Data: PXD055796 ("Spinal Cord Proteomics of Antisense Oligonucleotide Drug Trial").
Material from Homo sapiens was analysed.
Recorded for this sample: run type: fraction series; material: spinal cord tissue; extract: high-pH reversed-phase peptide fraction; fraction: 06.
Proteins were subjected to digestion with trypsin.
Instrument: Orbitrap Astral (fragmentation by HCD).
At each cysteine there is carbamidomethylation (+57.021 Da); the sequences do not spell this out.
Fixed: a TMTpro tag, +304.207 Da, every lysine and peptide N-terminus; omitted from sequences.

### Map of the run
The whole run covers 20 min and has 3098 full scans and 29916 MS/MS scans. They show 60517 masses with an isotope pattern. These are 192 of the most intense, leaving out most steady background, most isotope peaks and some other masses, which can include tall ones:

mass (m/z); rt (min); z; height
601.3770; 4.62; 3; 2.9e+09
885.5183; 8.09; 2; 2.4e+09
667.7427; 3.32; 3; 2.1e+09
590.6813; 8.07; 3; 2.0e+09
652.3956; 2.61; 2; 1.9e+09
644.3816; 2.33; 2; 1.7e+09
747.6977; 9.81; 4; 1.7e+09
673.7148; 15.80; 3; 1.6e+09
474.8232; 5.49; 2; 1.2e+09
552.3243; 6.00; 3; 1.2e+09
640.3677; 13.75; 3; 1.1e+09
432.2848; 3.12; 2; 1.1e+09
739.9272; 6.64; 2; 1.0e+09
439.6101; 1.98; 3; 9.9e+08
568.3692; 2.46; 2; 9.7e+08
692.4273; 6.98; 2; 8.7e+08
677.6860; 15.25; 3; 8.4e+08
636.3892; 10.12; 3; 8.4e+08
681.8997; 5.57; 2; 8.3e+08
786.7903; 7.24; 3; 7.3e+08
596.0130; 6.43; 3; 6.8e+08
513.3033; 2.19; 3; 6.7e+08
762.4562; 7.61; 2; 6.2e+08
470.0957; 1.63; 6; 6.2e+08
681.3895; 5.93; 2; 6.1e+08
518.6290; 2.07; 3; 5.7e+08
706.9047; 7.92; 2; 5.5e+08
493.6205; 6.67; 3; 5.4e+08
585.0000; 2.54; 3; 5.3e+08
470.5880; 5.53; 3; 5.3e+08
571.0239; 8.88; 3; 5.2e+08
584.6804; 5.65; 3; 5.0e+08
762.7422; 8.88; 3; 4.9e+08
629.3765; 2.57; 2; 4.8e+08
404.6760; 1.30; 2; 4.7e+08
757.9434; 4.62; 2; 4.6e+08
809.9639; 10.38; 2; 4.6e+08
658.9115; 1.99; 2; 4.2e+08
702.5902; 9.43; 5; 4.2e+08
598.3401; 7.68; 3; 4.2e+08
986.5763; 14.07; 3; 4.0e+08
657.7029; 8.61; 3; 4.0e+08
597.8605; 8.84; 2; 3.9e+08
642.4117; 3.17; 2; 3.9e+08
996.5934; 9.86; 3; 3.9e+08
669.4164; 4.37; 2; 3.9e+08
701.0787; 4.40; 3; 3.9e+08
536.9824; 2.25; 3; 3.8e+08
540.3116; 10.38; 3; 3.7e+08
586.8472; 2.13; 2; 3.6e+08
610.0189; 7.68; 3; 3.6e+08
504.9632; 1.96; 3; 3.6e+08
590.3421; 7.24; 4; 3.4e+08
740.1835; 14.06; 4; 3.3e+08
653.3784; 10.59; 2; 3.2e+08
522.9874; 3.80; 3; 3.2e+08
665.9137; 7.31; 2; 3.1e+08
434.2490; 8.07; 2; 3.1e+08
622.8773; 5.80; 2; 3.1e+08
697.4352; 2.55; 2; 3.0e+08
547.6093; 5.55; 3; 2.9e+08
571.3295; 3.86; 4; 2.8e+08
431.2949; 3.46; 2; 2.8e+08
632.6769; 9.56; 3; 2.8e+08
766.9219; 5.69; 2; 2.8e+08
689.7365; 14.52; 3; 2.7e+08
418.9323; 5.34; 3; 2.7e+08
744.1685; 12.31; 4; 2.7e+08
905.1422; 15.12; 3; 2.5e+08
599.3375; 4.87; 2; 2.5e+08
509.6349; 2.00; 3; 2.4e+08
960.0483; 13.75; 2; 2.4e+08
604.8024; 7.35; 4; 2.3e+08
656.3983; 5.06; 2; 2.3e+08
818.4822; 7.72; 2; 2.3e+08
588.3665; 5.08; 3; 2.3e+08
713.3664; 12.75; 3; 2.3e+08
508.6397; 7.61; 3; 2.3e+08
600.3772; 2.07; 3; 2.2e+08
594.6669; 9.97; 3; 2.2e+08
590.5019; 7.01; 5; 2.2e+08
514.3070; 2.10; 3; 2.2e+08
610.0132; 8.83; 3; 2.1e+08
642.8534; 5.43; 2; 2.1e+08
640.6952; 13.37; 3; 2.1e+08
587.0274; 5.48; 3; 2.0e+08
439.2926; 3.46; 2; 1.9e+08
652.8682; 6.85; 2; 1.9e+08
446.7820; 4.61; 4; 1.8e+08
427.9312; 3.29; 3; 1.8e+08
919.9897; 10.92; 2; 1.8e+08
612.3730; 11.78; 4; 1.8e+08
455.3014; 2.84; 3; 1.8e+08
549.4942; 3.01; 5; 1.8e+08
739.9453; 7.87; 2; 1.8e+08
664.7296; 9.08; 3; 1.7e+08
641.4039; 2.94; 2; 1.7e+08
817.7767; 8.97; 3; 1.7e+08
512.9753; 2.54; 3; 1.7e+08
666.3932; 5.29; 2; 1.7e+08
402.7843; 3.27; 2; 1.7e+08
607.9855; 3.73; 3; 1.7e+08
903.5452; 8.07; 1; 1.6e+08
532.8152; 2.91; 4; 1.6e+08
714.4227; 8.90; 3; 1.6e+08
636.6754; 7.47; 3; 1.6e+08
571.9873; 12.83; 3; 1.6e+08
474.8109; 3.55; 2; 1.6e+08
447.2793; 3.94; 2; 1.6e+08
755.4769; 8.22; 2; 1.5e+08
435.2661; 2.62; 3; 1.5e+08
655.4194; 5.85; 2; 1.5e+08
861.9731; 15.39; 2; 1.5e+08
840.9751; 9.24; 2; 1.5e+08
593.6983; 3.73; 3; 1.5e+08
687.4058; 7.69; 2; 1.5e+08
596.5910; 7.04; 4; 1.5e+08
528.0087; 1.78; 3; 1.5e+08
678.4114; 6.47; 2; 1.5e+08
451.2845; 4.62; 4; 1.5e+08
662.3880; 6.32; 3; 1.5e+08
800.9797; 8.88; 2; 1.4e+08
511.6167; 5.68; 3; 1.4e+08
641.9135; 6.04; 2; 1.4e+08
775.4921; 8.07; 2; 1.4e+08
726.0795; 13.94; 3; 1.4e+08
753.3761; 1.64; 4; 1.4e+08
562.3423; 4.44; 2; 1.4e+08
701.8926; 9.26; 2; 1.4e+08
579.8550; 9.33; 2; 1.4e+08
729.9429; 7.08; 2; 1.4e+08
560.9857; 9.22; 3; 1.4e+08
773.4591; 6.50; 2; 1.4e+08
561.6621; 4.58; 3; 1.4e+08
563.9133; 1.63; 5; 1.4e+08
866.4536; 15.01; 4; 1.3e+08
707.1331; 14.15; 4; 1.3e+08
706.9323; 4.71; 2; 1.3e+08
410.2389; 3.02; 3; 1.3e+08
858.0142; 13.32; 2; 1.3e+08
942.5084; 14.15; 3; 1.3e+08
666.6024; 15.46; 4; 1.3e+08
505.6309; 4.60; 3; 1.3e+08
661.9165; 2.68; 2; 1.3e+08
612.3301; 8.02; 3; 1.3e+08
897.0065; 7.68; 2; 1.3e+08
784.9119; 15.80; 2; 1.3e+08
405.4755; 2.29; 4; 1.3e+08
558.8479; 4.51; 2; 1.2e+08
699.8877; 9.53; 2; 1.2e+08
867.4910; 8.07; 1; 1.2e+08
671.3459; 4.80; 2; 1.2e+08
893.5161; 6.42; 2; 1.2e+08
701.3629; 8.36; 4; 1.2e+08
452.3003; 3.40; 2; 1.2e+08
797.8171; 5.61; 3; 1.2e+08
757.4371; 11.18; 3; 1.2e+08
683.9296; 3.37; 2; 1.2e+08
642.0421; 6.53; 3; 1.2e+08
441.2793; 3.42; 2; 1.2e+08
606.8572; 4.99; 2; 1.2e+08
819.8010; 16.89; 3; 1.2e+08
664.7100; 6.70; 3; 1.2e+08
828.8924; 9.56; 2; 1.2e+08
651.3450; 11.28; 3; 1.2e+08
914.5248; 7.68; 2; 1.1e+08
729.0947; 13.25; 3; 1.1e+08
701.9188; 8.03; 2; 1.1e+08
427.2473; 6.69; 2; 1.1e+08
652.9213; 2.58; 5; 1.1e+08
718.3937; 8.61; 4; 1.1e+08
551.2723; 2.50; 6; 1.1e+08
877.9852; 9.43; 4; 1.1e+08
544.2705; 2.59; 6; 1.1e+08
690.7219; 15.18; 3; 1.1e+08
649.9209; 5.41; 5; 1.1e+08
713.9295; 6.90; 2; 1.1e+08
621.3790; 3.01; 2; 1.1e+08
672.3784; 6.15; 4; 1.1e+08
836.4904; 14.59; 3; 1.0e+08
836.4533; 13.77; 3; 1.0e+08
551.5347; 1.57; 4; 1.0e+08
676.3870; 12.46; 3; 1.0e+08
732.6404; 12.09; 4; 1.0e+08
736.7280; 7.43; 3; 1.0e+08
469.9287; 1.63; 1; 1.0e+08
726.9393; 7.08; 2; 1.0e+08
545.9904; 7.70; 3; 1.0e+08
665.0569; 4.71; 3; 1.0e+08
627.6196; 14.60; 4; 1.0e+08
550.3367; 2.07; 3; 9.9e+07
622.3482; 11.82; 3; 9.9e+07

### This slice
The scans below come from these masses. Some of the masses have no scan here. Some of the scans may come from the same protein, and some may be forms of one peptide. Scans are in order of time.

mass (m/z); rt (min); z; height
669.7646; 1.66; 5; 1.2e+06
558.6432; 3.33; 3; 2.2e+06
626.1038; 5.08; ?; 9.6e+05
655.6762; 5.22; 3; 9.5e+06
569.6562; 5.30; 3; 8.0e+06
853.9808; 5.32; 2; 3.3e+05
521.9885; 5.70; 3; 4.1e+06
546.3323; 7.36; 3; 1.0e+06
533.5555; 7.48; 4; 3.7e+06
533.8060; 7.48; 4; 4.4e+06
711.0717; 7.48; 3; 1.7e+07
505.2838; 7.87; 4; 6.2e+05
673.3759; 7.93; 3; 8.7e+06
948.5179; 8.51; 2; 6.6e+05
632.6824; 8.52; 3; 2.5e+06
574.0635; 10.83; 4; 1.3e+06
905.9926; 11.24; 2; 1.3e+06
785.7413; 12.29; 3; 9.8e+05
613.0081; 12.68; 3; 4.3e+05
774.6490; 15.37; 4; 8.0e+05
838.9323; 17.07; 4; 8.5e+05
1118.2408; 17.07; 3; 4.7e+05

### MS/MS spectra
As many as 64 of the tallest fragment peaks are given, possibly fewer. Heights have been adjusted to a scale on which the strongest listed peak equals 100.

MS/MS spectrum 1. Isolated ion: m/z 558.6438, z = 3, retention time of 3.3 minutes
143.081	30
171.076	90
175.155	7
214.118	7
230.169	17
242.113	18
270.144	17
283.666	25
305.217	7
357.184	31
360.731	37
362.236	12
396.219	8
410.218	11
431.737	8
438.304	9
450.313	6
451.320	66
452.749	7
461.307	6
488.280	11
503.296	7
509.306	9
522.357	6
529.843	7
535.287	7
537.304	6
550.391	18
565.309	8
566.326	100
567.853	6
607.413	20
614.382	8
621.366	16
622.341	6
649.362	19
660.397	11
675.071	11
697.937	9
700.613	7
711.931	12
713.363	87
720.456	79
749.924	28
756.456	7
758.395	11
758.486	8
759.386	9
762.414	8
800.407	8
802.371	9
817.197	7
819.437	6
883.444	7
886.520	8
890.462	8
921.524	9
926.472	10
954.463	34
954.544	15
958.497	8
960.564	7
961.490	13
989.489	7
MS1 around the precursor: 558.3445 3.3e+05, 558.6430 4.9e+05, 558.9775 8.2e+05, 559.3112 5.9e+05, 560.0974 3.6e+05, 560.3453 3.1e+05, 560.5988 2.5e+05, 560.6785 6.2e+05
Sequence: GFGM[Oxidation]P[Oxidation]GAP[Oxidation]GVK, probability 0.75; alternatively anything else, probability 0.25
From: Collagen alpha-1(VIII) chain (COL8A1, P27658), if the peptide is right
Peaks accounted for:
  143.081 internal-P[Oxidation]G-CO
  171.076 internal-P[Oxidation]G
  242.113 internal-P[Oxidation]GA
  270.144 internal-P[Oxidation]GV
  305.217 intact tag
  360.731 y4^2+
  362.236 b1
  451.320 y1
  509.306 b2
  550.391 y2
  566.326 b3
  607.413 y3
  649.362 b4-CH4SO
  713.363 b4
  720.456 y4
  762.414 b5-CH4SO
  819.437 b6-CH4SO
  883.444 b6
  926.472 a7
  954.463 b7

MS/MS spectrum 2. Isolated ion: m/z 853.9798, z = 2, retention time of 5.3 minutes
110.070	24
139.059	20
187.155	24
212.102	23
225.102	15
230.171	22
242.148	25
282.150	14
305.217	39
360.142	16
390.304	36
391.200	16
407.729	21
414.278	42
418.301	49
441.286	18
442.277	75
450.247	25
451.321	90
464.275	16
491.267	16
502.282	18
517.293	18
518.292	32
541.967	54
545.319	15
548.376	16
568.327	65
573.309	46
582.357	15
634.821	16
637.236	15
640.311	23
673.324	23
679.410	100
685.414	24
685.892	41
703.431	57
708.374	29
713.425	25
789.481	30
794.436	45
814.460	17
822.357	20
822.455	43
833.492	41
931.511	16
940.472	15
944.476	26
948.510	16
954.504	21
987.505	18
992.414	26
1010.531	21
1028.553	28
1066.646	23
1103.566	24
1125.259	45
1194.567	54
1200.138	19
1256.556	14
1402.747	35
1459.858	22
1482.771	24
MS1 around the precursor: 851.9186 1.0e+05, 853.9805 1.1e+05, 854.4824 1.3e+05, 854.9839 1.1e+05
Sequence: HMLQVDPMK, probability 0.99
From: 5'-AMP-activated protein kinase catalytic subunit alpha-1 (PRKAA1, Q13131)
Peaks accounted for:
  110.070 imm H
  407.729 b4^2+
  414.278 a1
  442.277 b1
  451.321 y1
  502.282 y6-H2O^2+
  545.319 a2
  573.309 b2
  582.357 y2
  679.410 y3
  794.436 y4
  814.460 b4
  1010.531 b6-H2O
  1028.553 b6

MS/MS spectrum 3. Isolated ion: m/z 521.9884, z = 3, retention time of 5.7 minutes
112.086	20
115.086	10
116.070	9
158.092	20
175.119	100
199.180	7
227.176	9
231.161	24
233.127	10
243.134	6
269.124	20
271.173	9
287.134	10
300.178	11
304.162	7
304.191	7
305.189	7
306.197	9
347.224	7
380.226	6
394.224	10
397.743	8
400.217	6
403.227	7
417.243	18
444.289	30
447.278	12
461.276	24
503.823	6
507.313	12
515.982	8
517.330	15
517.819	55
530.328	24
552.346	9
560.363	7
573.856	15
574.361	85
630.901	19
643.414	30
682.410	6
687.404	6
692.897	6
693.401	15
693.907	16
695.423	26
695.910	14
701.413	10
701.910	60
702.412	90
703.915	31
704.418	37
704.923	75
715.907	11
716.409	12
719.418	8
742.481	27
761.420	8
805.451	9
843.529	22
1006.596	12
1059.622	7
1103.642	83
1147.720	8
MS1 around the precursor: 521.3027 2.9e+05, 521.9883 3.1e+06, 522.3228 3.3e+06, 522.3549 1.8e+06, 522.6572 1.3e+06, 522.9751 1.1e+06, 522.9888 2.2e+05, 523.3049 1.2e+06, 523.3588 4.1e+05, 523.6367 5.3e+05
Sequence: RPYTVILIER, probability 0.99
From: Ribosome maturation protein SBDS (SBDS, Q9Y3A5)
Peaks accounted for:
  112.086 imm R-NH3
  158.092 y1-NH3
  175.119 y1
  199.180 internal-IL-CO
  227.176 internal-IL
  231.161 b1^2+
  243.134 internal-IE
  271.173 b2-NH3^2+
  287.134 y2-NH3
  304.162 y2
  400.217 y3-NH3
  403.227 b4-NH3^2+
  417.243 y3
  461.276 b5^2+
  515.982 p-H2O^3+
  517.819 b6^2+
  530.328 y4
  574.361 b7^2+
  630.901 b8^2+
  643.414 y5
  687.404 internal-PYTVIL
  695.423 b9^2+
  742.481 y6
  805.451 b4-NH3
  843.529 y7
  1006.596 y8
  1103.642 y9
  1147.720 b7

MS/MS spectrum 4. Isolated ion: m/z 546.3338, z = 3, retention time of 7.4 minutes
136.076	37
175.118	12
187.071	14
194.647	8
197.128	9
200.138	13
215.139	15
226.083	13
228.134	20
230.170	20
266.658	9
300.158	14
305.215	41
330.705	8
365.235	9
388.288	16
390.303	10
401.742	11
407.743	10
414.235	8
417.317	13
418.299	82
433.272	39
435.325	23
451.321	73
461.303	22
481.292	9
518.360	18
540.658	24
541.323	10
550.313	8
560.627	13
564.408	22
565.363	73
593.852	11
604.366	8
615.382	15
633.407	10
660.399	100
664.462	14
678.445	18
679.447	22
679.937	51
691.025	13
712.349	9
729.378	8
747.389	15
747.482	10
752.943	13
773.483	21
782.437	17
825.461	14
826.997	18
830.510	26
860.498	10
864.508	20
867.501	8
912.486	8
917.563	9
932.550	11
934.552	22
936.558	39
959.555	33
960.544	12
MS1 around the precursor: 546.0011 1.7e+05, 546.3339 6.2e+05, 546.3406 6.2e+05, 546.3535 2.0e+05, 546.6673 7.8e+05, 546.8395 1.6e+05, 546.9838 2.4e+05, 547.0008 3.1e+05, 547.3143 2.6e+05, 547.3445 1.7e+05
Sequence: LQNLGELNK, probability 0.99
From: Sestrin-1 (SESN1, Q9Y6P5)
Peaks accounted for:
  300.158 internal-LGE
  305.215 intact tag
  390.303 a1
  418.299 b1
  451.321 y1
  518.360 a2
  540.658 p-NH3^3+
  565.363 y2
  660.399 b3
  678.445 y3
  773.483 b4
  830.510 b5
  864.508 y5
  959.555 b6

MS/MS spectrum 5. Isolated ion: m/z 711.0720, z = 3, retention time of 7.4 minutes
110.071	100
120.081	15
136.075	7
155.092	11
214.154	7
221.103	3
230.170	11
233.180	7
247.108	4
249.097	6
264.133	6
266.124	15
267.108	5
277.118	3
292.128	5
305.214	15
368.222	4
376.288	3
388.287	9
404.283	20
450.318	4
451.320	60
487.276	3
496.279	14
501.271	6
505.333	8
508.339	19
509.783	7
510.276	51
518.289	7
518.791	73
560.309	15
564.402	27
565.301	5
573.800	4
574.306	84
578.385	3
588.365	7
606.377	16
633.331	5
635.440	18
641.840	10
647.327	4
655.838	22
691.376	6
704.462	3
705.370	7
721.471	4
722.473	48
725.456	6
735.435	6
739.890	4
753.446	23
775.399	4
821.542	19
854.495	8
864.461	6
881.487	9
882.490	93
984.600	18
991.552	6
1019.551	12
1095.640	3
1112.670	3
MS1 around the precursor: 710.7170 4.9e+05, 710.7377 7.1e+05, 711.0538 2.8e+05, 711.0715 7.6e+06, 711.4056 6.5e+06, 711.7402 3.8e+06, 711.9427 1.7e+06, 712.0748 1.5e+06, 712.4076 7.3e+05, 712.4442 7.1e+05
Sequence: VTTFEHQYVSAIK, probability 0.99
From: Guanine nucleotide-binding protein subunit alpha-11 (GNA11, P29992)
Peaks accounted for:
  110.071 imm H
  120.081 imm F
  136.075 imm Y
  249.097 internal-EH-H2O
  264.133 internal-QY-CO
  266.124 internal-HQ
  267.108 internal-EH
  277.118 internal-FE
  292.128 internal-QY
  305.214 intact tag
  376.288 a1
  404.283 b1
  451.320 y1
  501.271 b6-H2O^2+
  505.333 b2
  510.276 b6^2+
  564.402 y2
  565.301 b7-H2O^2+
  574.306 b7^2+
  578.385 a3
  588.365 b3-H2O
  606.377 b3
  635.440 y3
  647.327 b8-NH3^2+
  655.838 b8^2+
  704.462 y4-H2O
  705.370 b9^2+
  722.473 y4
  735.435 b4-H2O
  739.890 b10-H2O^2+
  753.446 b4
  775.399 b11-H2O^2+
  821.542 y5
  854.495 a5
  864.461 y12^2+
  882.490 b5
  984.600 y6
  991.552 a6
  1019.551 b6
  1095.640 y7-NH3
  1112.670 y7

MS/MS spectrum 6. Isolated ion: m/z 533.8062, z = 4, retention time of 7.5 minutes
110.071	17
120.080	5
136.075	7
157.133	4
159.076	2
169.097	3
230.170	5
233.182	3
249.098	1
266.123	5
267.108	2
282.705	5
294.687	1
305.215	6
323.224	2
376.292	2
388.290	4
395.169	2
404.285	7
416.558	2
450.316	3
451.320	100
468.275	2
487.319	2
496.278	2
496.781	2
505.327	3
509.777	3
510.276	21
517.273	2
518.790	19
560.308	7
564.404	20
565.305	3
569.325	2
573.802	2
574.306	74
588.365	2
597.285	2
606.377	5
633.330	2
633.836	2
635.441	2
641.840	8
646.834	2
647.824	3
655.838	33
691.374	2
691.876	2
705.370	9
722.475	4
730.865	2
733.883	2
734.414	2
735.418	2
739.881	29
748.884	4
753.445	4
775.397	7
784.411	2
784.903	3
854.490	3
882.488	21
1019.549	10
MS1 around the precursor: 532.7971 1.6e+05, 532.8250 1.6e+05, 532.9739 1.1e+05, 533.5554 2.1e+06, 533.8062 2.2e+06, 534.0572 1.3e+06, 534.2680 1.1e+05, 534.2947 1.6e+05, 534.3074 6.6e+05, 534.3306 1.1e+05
Sequence: VTTFEHQYVSAIK picked at isotope +1, probability 0.99
From: Guanine nucleotide-binding protein subunit alpha-11 (GNA11, P29992)
Peaks accounted for:
  110.071 imm H
  120.080 imm F
  136.075 imm Y
  159.076 internal-SA
  249.098 internal-EH-H2O
  266.123 internal-HQ
  267.108 internal-EH
  282.705 y2^2+
  305.215 intact tag
  376.292 a1
  395.169 internal-EHQ
  404.285 b1
  451.320 y1
  487.319 b2-H2O
  505.327 b2
  510.276 b6^2+
  564.404 y2
  565.305 b7-H2O^2+
  574.306 b7^2+
  588.365 b3-H2O
  606.377 b3
  635.441 y3
  646.834 b8-H2O^2+
  655.838 b8^2+
  705.370 b9^2+
  722.475 y4
  739.881 b10-H2O^2+
  748.884 b10^2+
  753.445 b4
  775.397 b11-H2O^2+
  784.411 b11^2+
  854.490 a5
  882.488 b5
  1019.549 b6

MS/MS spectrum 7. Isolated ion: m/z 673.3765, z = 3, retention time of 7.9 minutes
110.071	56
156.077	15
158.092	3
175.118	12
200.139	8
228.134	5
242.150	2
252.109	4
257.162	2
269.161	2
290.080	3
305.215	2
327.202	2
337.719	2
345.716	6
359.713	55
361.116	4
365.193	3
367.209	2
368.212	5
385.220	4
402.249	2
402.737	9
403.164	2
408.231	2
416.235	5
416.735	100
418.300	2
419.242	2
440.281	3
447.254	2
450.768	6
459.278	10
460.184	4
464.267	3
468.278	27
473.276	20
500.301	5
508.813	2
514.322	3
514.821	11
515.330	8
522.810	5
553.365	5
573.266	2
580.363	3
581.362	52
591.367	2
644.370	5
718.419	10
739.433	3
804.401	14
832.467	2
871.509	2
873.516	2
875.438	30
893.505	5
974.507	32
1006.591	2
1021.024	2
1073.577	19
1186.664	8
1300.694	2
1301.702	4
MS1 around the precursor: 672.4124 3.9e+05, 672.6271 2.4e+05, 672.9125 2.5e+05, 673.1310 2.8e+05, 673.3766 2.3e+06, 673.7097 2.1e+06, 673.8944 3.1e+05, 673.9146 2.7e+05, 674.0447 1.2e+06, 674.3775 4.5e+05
Sequence: YIHNLVVACEIQVR, probability 0.99
From: Alpha-adducin (ADD1, P35611)
Peaks accounted for:
  110.071 imm H
  158.092 y1-NH3
  175.118 y1
  200.139 internal-NL-CO
  228.134 internal-NL
  242.150 internal-IQ
  252.109 internal-HN
  257.162 y2-NH3
  290.080 internal-CE
  305.215 intact tag
  327.202 internal-NLV
  359.713 b3^2+
  361.116 internal-ACE
  365.193 internal-IHN
  385.220 y3-NH3
  402.249 y3
  403.164 internal-CEI
  416.735 b4^2+
  440.281 a1
  460.184 internal-VACE
  464.267 b5-H2O^2+
  468.278 b1
  473.276 b5^2+
  515.330 y4
  522.810 b6^2+
  553.365 a2
  581.362 b2
  644.370 y5
  718.419 b3
  804.401 y6
  832.467 b4
  875.438 y7
  974.507 y8
  1073.577 y9
  1186.664 y10
  1300.694 y11
  1301.702 y11 13C

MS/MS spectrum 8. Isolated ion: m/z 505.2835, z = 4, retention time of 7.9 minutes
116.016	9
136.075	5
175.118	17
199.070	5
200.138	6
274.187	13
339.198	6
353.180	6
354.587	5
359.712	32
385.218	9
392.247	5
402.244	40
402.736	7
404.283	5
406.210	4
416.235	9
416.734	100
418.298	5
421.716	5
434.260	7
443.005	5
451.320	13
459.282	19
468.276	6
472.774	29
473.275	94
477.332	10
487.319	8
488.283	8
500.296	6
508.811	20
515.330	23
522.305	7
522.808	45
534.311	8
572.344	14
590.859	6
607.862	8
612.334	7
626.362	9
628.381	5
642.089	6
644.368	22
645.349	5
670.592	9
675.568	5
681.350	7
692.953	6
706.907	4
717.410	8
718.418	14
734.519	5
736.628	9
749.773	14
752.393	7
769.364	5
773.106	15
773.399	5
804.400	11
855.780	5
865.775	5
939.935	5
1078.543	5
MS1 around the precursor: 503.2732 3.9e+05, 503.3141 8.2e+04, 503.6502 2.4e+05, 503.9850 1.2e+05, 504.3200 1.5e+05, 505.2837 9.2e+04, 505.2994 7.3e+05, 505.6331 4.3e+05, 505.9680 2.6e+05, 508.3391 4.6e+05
The same neutral mass as scan 7, at another charge and at about the same time. The peaks in common include that scan's b4^2+, b5^2+, b6^2+, y1, y3, y4, y5 and y6.
Sequence: YIHNLVVACEIQVR, probability 0.99
From: Alpha-adducin (ADD1, P35611)
Peaks accounted for:
  136.075 imm Y
  175.118 y1
  274.187 y2
  359.712 b3^2+
  385.218 y3-NH3
  402.244 y3
  416.734 b4^2+
  468.276 b1
  473.275 b5^2+
  515.330 y4
  522.808 b6^2+
  572.344 b7^2+
  607.862 b8^2+
  626.362 y5-H2O
  644.368 y5
  718.418 b3
  752.393 b10^2+
  804.400 y6

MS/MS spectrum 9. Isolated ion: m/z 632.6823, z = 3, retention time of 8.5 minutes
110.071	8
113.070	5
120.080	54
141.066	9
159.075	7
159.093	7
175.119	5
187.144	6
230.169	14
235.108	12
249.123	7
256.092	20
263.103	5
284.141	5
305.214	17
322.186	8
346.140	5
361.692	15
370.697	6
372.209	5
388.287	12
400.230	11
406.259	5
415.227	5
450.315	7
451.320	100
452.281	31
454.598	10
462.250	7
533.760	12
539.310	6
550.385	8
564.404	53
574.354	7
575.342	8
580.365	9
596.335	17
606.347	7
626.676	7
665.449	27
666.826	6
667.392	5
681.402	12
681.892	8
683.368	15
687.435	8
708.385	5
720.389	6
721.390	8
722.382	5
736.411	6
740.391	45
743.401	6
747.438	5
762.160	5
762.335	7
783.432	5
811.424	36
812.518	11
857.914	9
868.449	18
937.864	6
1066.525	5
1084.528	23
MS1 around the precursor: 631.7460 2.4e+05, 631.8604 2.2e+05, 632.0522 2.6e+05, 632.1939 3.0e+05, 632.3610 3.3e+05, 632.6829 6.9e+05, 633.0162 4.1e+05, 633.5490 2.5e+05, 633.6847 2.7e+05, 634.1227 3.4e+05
Sequence: FSGSGAGTDFTLK, probability 0.99
From: Probable non-functional immunoglobulin kappa variable 2D-24 (IGKV2D-24, A0A075B6R9) (or a close relative)
Peaks accounted for:
  120.080 imm F
  141.066 internal-GT-H2O
  159.075 internal-GT
  235.108 internal-DF-CO
  249.123 internal-FT
  263.103 internal-DF
  305.214 intact tag
  451.320 y1
  452.281 b1
  539.310 b2
  564.404 y2
  596.335 b3
  626.676 p-H2O^3+
  665.449 y3
  683.368 b4
  722.382 b5-H2O
  740.391 b5
  783.432 a6
  811.424 b6
  812.518 y4
  868.449 b7
  1066.525 b9-H2O
  1084.528 b9

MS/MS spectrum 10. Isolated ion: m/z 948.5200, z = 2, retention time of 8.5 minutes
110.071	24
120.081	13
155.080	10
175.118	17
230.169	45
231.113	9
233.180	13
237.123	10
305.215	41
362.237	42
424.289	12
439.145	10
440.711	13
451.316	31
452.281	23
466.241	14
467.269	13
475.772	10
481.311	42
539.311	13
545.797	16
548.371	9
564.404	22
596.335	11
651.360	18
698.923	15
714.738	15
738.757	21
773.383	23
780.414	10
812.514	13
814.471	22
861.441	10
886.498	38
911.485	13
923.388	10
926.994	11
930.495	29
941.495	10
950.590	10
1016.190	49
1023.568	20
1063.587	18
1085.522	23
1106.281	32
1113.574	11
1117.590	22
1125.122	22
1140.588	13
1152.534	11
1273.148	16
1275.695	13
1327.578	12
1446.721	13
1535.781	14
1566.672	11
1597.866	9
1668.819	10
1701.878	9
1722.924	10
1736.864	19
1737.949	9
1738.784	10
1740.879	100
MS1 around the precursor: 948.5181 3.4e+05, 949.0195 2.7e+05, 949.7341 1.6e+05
Same neutral mass as scan 9, in a different charge state and at about the same time. Recurring here: that scan's b1, b2, b3, y1, y2 and y4.
Sequence: FSGSGAGTDFTLK, probability 0.90
From: Probable non-functional immunoglobulin kappa variable 2D-24 (IGKV2D-24, A0A075B6R9) (or a close relative)
Peaks accounted for:
  120.081 imm F
  305.215 intact tag
  424.289 a1
  451.316 y1
  452.281 b1
  539.311 b2
  564.404 y2
  596.335 b3
  812.514 y4

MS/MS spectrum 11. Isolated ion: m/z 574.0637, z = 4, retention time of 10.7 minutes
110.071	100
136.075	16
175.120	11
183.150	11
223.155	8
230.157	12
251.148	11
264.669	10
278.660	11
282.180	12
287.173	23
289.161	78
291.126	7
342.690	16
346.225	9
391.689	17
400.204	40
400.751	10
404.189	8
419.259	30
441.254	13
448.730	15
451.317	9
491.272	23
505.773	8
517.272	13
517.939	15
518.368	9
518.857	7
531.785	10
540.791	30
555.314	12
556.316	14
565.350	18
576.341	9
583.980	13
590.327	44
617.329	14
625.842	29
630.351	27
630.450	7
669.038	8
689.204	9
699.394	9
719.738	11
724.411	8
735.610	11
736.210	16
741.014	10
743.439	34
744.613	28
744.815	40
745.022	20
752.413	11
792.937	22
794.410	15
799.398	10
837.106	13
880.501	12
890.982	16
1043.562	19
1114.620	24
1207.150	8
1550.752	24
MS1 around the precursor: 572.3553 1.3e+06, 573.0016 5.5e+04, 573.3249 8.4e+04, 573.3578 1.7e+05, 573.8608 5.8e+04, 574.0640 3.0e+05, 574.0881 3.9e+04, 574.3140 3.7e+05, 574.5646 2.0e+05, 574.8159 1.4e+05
Sequence: NHQDPLAVAYHLIIDNR, probability 0.99
From: 5'-AMP-activated protein kinase catalytic subunit alpha-1 (PRKAA1, Q13131)
Peaks accounted for:
  110.071 imm H
  136.075 imm Y
  175.120 y1
  223.155 internal-HL-CO
  251.148 internal-HL
  278.660 b2^2+
  282.180 internal-PLA
  289.161 y2
  342.690 b3^2+
  391.689 b4-NH3^2+
  400.204 b4^2+
  404.189 y3
  419.259 b1
  448.730 b5^2+
  517.272 y4
  531.785 b7-H2O^2+
  540.791 b7^2+
  556.316 b2
  590.327 b8^2+
  617.329 b9-NH3^2+
  625.842 b9^2+
  630.351 y5
  669.038 b15^3+
  699.394 y12^2+
  743.439 y6
  799.398 b4
  880.501 y7
  1043.562 y8

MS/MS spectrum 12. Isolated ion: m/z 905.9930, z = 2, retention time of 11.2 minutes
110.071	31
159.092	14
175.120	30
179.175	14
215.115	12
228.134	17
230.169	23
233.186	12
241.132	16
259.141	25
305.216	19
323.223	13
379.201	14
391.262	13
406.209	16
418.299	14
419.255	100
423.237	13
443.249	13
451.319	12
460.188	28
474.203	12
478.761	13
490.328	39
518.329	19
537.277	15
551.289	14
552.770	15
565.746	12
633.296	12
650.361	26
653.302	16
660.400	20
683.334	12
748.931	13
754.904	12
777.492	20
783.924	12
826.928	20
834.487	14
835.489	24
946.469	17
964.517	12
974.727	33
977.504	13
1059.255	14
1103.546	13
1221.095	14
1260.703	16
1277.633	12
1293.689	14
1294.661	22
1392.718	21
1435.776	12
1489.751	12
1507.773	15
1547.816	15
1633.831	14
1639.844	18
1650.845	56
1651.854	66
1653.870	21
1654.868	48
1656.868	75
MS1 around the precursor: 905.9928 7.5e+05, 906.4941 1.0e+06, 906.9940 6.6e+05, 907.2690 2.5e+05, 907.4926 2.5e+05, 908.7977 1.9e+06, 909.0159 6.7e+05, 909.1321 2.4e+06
Sequence: NVGLCEAIVQFTR, probability 0.99
From: Vacuolar fusion protein CCZ1 homolog (CCZ1, P86791)
Peaks accounted for:
  175.120 y1
  259.141 y2-NH3
  305.216 intact tag
  391.262 a1
  406.209 y3-NH3
  419.255 b1
  423.237 y3
  460.188 internal-GLCE
  474.203 internal-LCEA
  490.328 a2
  518.329 b2
  551.289 y4
  650.361 y5
  834.487 y7
  977.504 b6
  1260.703 b9
  1392.718 y12

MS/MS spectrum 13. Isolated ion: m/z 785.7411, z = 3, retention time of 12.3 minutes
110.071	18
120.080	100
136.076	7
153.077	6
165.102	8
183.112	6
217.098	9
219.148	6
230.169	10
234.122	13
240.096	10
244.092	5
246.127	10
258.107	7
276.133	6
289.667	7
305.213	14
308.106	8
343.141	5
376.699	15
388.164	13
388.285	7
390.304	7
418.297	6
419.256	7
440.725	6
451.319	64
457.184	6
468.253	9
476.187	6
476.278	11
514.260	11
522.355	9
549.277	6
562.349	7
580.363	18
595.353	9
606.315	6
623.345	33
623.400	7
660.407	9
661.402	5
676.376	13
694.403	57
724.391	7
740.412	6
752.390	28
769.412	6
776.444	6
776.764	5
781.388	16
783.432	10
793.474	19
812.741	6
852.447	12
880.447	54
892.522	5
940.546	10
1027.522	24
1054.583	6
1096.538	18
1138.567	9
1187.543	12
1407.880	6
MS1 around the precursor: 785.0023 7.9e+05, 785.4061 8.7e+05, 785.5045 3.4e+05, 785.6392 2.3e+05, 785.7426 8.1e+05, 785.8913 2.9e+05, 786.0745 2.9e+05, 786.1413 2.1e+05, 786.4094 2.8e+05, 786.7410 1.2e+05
Sequence: NGFEQFCINFVNEK picked at isotope +1, probability 0.99
From: Unconventional myosin-If (MYO1F, O00160) (or a close relative)
Peaks accounted for:
  120.080 imm F
  240.096 internal-EQ-H2O
  244.092 internal-NE
  258.107 internal-EQ
  276.133 internal-QF
  305.213 intact tag
  308.106 internal-FC
  388.164 internal-CIN
  419.256 b1
  451.319 y1
  476.278 b2
  562.349 y2-H2O
  580.363 y2
  595.353 a3
  606.315 b3-NH3
  623.345 b3
  694.403 y3
  724.391 a4
  752.390 b4
  776.444 y4-NH3
  793.474 y4
  852.447 a5
  880.447 b5
  940.546 y5
  1027.522 b6
  1054.583 y6
  1187.543 b7

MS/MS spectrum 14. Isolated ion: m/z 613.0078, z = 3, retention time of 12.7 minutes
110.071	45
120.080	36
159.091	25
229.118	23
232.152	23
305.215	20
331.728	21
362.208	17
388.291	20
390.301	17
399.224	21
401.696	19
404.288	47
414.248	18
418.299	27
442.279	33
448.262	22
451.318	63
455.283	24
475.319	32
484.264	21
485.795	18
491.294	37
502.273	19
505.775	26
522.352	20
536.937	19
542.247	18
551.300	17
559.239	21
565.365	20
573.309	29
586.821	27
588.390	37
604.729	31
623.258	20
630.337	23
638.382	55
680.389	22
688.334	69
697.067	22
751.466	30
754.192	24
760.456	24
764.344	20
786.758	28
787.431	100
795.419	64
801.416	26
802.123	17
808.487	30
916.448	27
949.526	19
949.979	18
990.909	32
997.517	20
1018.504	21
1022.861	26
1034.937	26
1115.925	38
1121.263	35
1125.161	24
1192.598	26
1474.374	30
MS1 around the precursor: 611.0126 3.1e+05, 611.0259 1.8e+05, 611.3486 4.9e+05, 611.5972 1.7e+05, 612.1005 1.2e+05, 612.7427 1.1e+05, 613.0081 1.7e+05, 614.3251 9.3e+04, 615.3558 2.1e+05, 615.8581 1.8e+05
Sequence: VSFLGLDLDAQQAR, probability 0.99
From: Angiotensin-converting enzyme (ACE, P12821)
Peaks accounted for:
  120.080 imm F
  305.215 intact tag
  399.224 internal-LGLD
  484.264 y4-H2O
  502.273 y4
  573.309 y5
  638.382 b3
  688.334 y6
  751.466 b4
  801.416 y7
  808.487 b5
  916.448 y8

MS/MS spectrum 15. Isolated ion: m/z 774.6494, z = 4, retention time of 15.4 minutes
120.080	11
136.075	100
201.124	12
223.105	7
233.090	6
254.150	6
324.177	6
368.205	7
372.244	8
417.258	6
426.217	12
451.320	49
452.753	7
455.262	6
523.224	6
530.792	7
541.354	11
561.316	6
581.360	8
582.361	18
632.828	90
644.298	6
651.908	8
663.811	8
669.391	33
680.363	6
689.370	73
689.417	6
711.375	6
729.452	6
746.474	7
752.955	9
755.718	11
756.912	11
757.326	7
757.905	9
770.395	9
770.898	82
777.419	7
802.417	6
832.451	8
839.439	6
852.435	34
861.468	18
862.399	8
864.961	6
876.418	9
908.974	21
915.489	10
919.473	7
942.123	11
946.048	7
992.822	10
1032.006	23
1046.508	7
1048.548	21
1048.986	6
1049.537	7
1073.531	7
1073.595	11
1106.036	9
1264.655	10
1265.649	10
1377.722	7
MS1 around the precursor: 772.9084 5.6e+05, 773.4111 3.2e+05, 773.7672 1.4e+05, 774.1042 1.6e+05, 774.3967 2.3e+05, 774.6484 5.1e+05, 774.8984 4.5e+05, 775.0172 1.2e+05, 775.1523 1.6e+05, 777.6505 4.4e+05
Sequence: RAEDYPIDLYYLMDLSYSMK picked at isotope +1, probability 0.99
From: Integrin beta-1 (ITGB1, P05556)
Peaks accounted for:
  136.075 imm Y
  201.124 internal-LS
  451.320 y1
  523.224 internal-YLMD
  582.361 y2
  632.828 b8^2+
  669.391 y3
  680.363 b9-H2O^2+
  689.370 b9^2+
  770.898 b10^2+
  832.451 y4
  852.435 b11^2+
  908.974 b12^2+
  919.473 y5
  1032.006 b14^2+
  1264.655 b8
  1265.649 b8 13C
  1377.722 b9

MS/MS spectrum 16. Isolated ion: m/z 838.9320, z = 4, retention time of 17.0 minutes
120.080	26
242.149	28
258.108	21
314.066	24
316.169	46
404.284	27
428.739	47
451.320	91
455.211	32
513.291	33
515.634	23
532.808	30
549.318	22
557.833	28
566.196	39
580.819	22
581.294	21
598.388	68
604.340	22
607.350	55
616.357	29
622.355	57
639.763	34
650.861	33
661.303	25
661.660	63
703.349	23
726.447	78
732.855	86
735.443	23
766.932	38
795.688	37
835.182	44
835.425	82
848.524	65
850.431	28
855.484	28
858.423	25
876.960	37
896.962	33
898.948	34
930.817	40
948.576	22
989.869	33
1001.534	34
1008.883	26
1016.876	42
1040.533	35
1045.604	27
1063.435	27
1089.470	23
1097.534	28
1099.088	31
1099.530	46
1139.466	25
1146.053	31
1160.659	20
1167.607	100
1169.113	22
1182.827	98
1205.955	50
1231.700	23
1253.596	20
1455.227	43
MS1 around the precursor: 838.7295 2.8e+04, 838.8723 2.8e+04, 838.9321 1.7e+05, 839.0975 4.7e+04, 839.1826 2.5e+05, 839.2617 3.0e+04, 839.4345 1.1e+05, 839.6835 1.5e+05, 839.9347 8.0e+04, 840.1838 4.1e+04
Sequence: VSMILQSPAFCEELESMIQEQFK, probability 0.90
From: Alpha-adducin (ADD1, P35611)
Peaks accounted for:
  120.080 imm F
  404.284 b1
  451.320 y1
  598.388 y2
  604.340 b3-H2O
  622.355 b3
  726.447 y3
  735.443 b4
  848.524 b5
  855.484 y4
  898.948 y12-H2O^2+
  1045.604 b7-H2O
  1160.659 b8
  1231.700 b9

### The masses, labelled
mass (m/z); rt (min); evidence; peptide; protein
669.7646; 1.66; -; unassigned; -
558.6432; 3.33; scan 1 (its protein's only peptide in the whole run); GFGM[Oxidation]P[Oxidation]GAP[Oxidation]GVK (uncertain); COL8A1, if the peptide is right (rests on one peptide)
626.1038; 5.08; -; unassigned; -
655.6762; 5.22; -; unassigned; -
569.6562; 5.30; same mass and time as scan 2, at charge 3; HMLQVDPMK; PRKAA1
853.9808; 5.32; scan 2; HMLQVDPMK; PRKAA1
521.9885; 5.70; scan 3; RPYTVILIER; SBDS
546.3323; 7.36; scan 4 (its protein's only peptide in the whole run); LQNLGELNK; SESN1 (rests on one peptide)
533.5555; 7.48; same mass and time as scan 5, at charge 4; VTTFEHQYVSAIK; GNA11
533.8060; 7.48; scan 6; VTTFEHQYVSAIK picked at isotope +1; GNA11
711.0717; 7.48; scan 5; VTTFEHQYVSAIK; GNA11
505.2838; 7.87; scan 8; YIHNLVVACEIQVR; ADD1
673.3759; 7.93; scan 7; YIHNLVVACEIQVR; ADD1
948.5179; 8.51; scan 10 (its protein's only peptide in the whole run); FSGSGAGTDFTLK; IGKV2D-24 (or a close relative) (rests on one peptide)
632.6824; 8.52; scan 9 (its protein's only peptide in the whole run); FSGSGAGTDFTLK; IGKV2D-24 (or a close relative) (rests on one peptide)
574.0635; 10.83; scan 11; NHQDPLAVAYHLIIDNR; PRKAA1
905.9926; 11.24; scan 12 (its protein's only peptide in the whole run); NVGLCEAIVQFTR; CCZ1 (rests on one peptide)
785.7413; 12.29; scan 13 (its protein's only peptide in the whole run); NGFEQFCINFVNEK picked at isotope +1; MYO1F (or a close relative) (rests on one peptide)
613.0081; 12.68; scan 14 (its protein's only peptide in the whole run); VSFLGLDLDAQQAR; ACE (rests on one peptide)
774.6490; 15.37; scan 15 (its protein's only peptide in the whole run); RAEDYPIDLYYLMDLSYSMK picked at isotope +1; ITGB1 (rests on one peptide)
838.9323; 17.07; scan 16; VSMILQSPAFCEELESMIQEQFK; ADD1
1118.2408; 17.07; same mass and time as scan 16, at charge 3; VSMILQSPAFCEELESMIQEQFK; ADD1

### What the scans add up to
- Scans 2 and 11: 2 peptides of 5'-AMP-activated protein kinase catalytic subunit alpha-1 (PRKAA1, Q13131). These scans cover residues 258-266 and 326-342 of its 559 residues.
- Scans 7, 8 and 16: 2 peptides of Alpha-adducin (ADD1, P35611). These scans cover residues 58-80 and 317-330 of its 737 residues.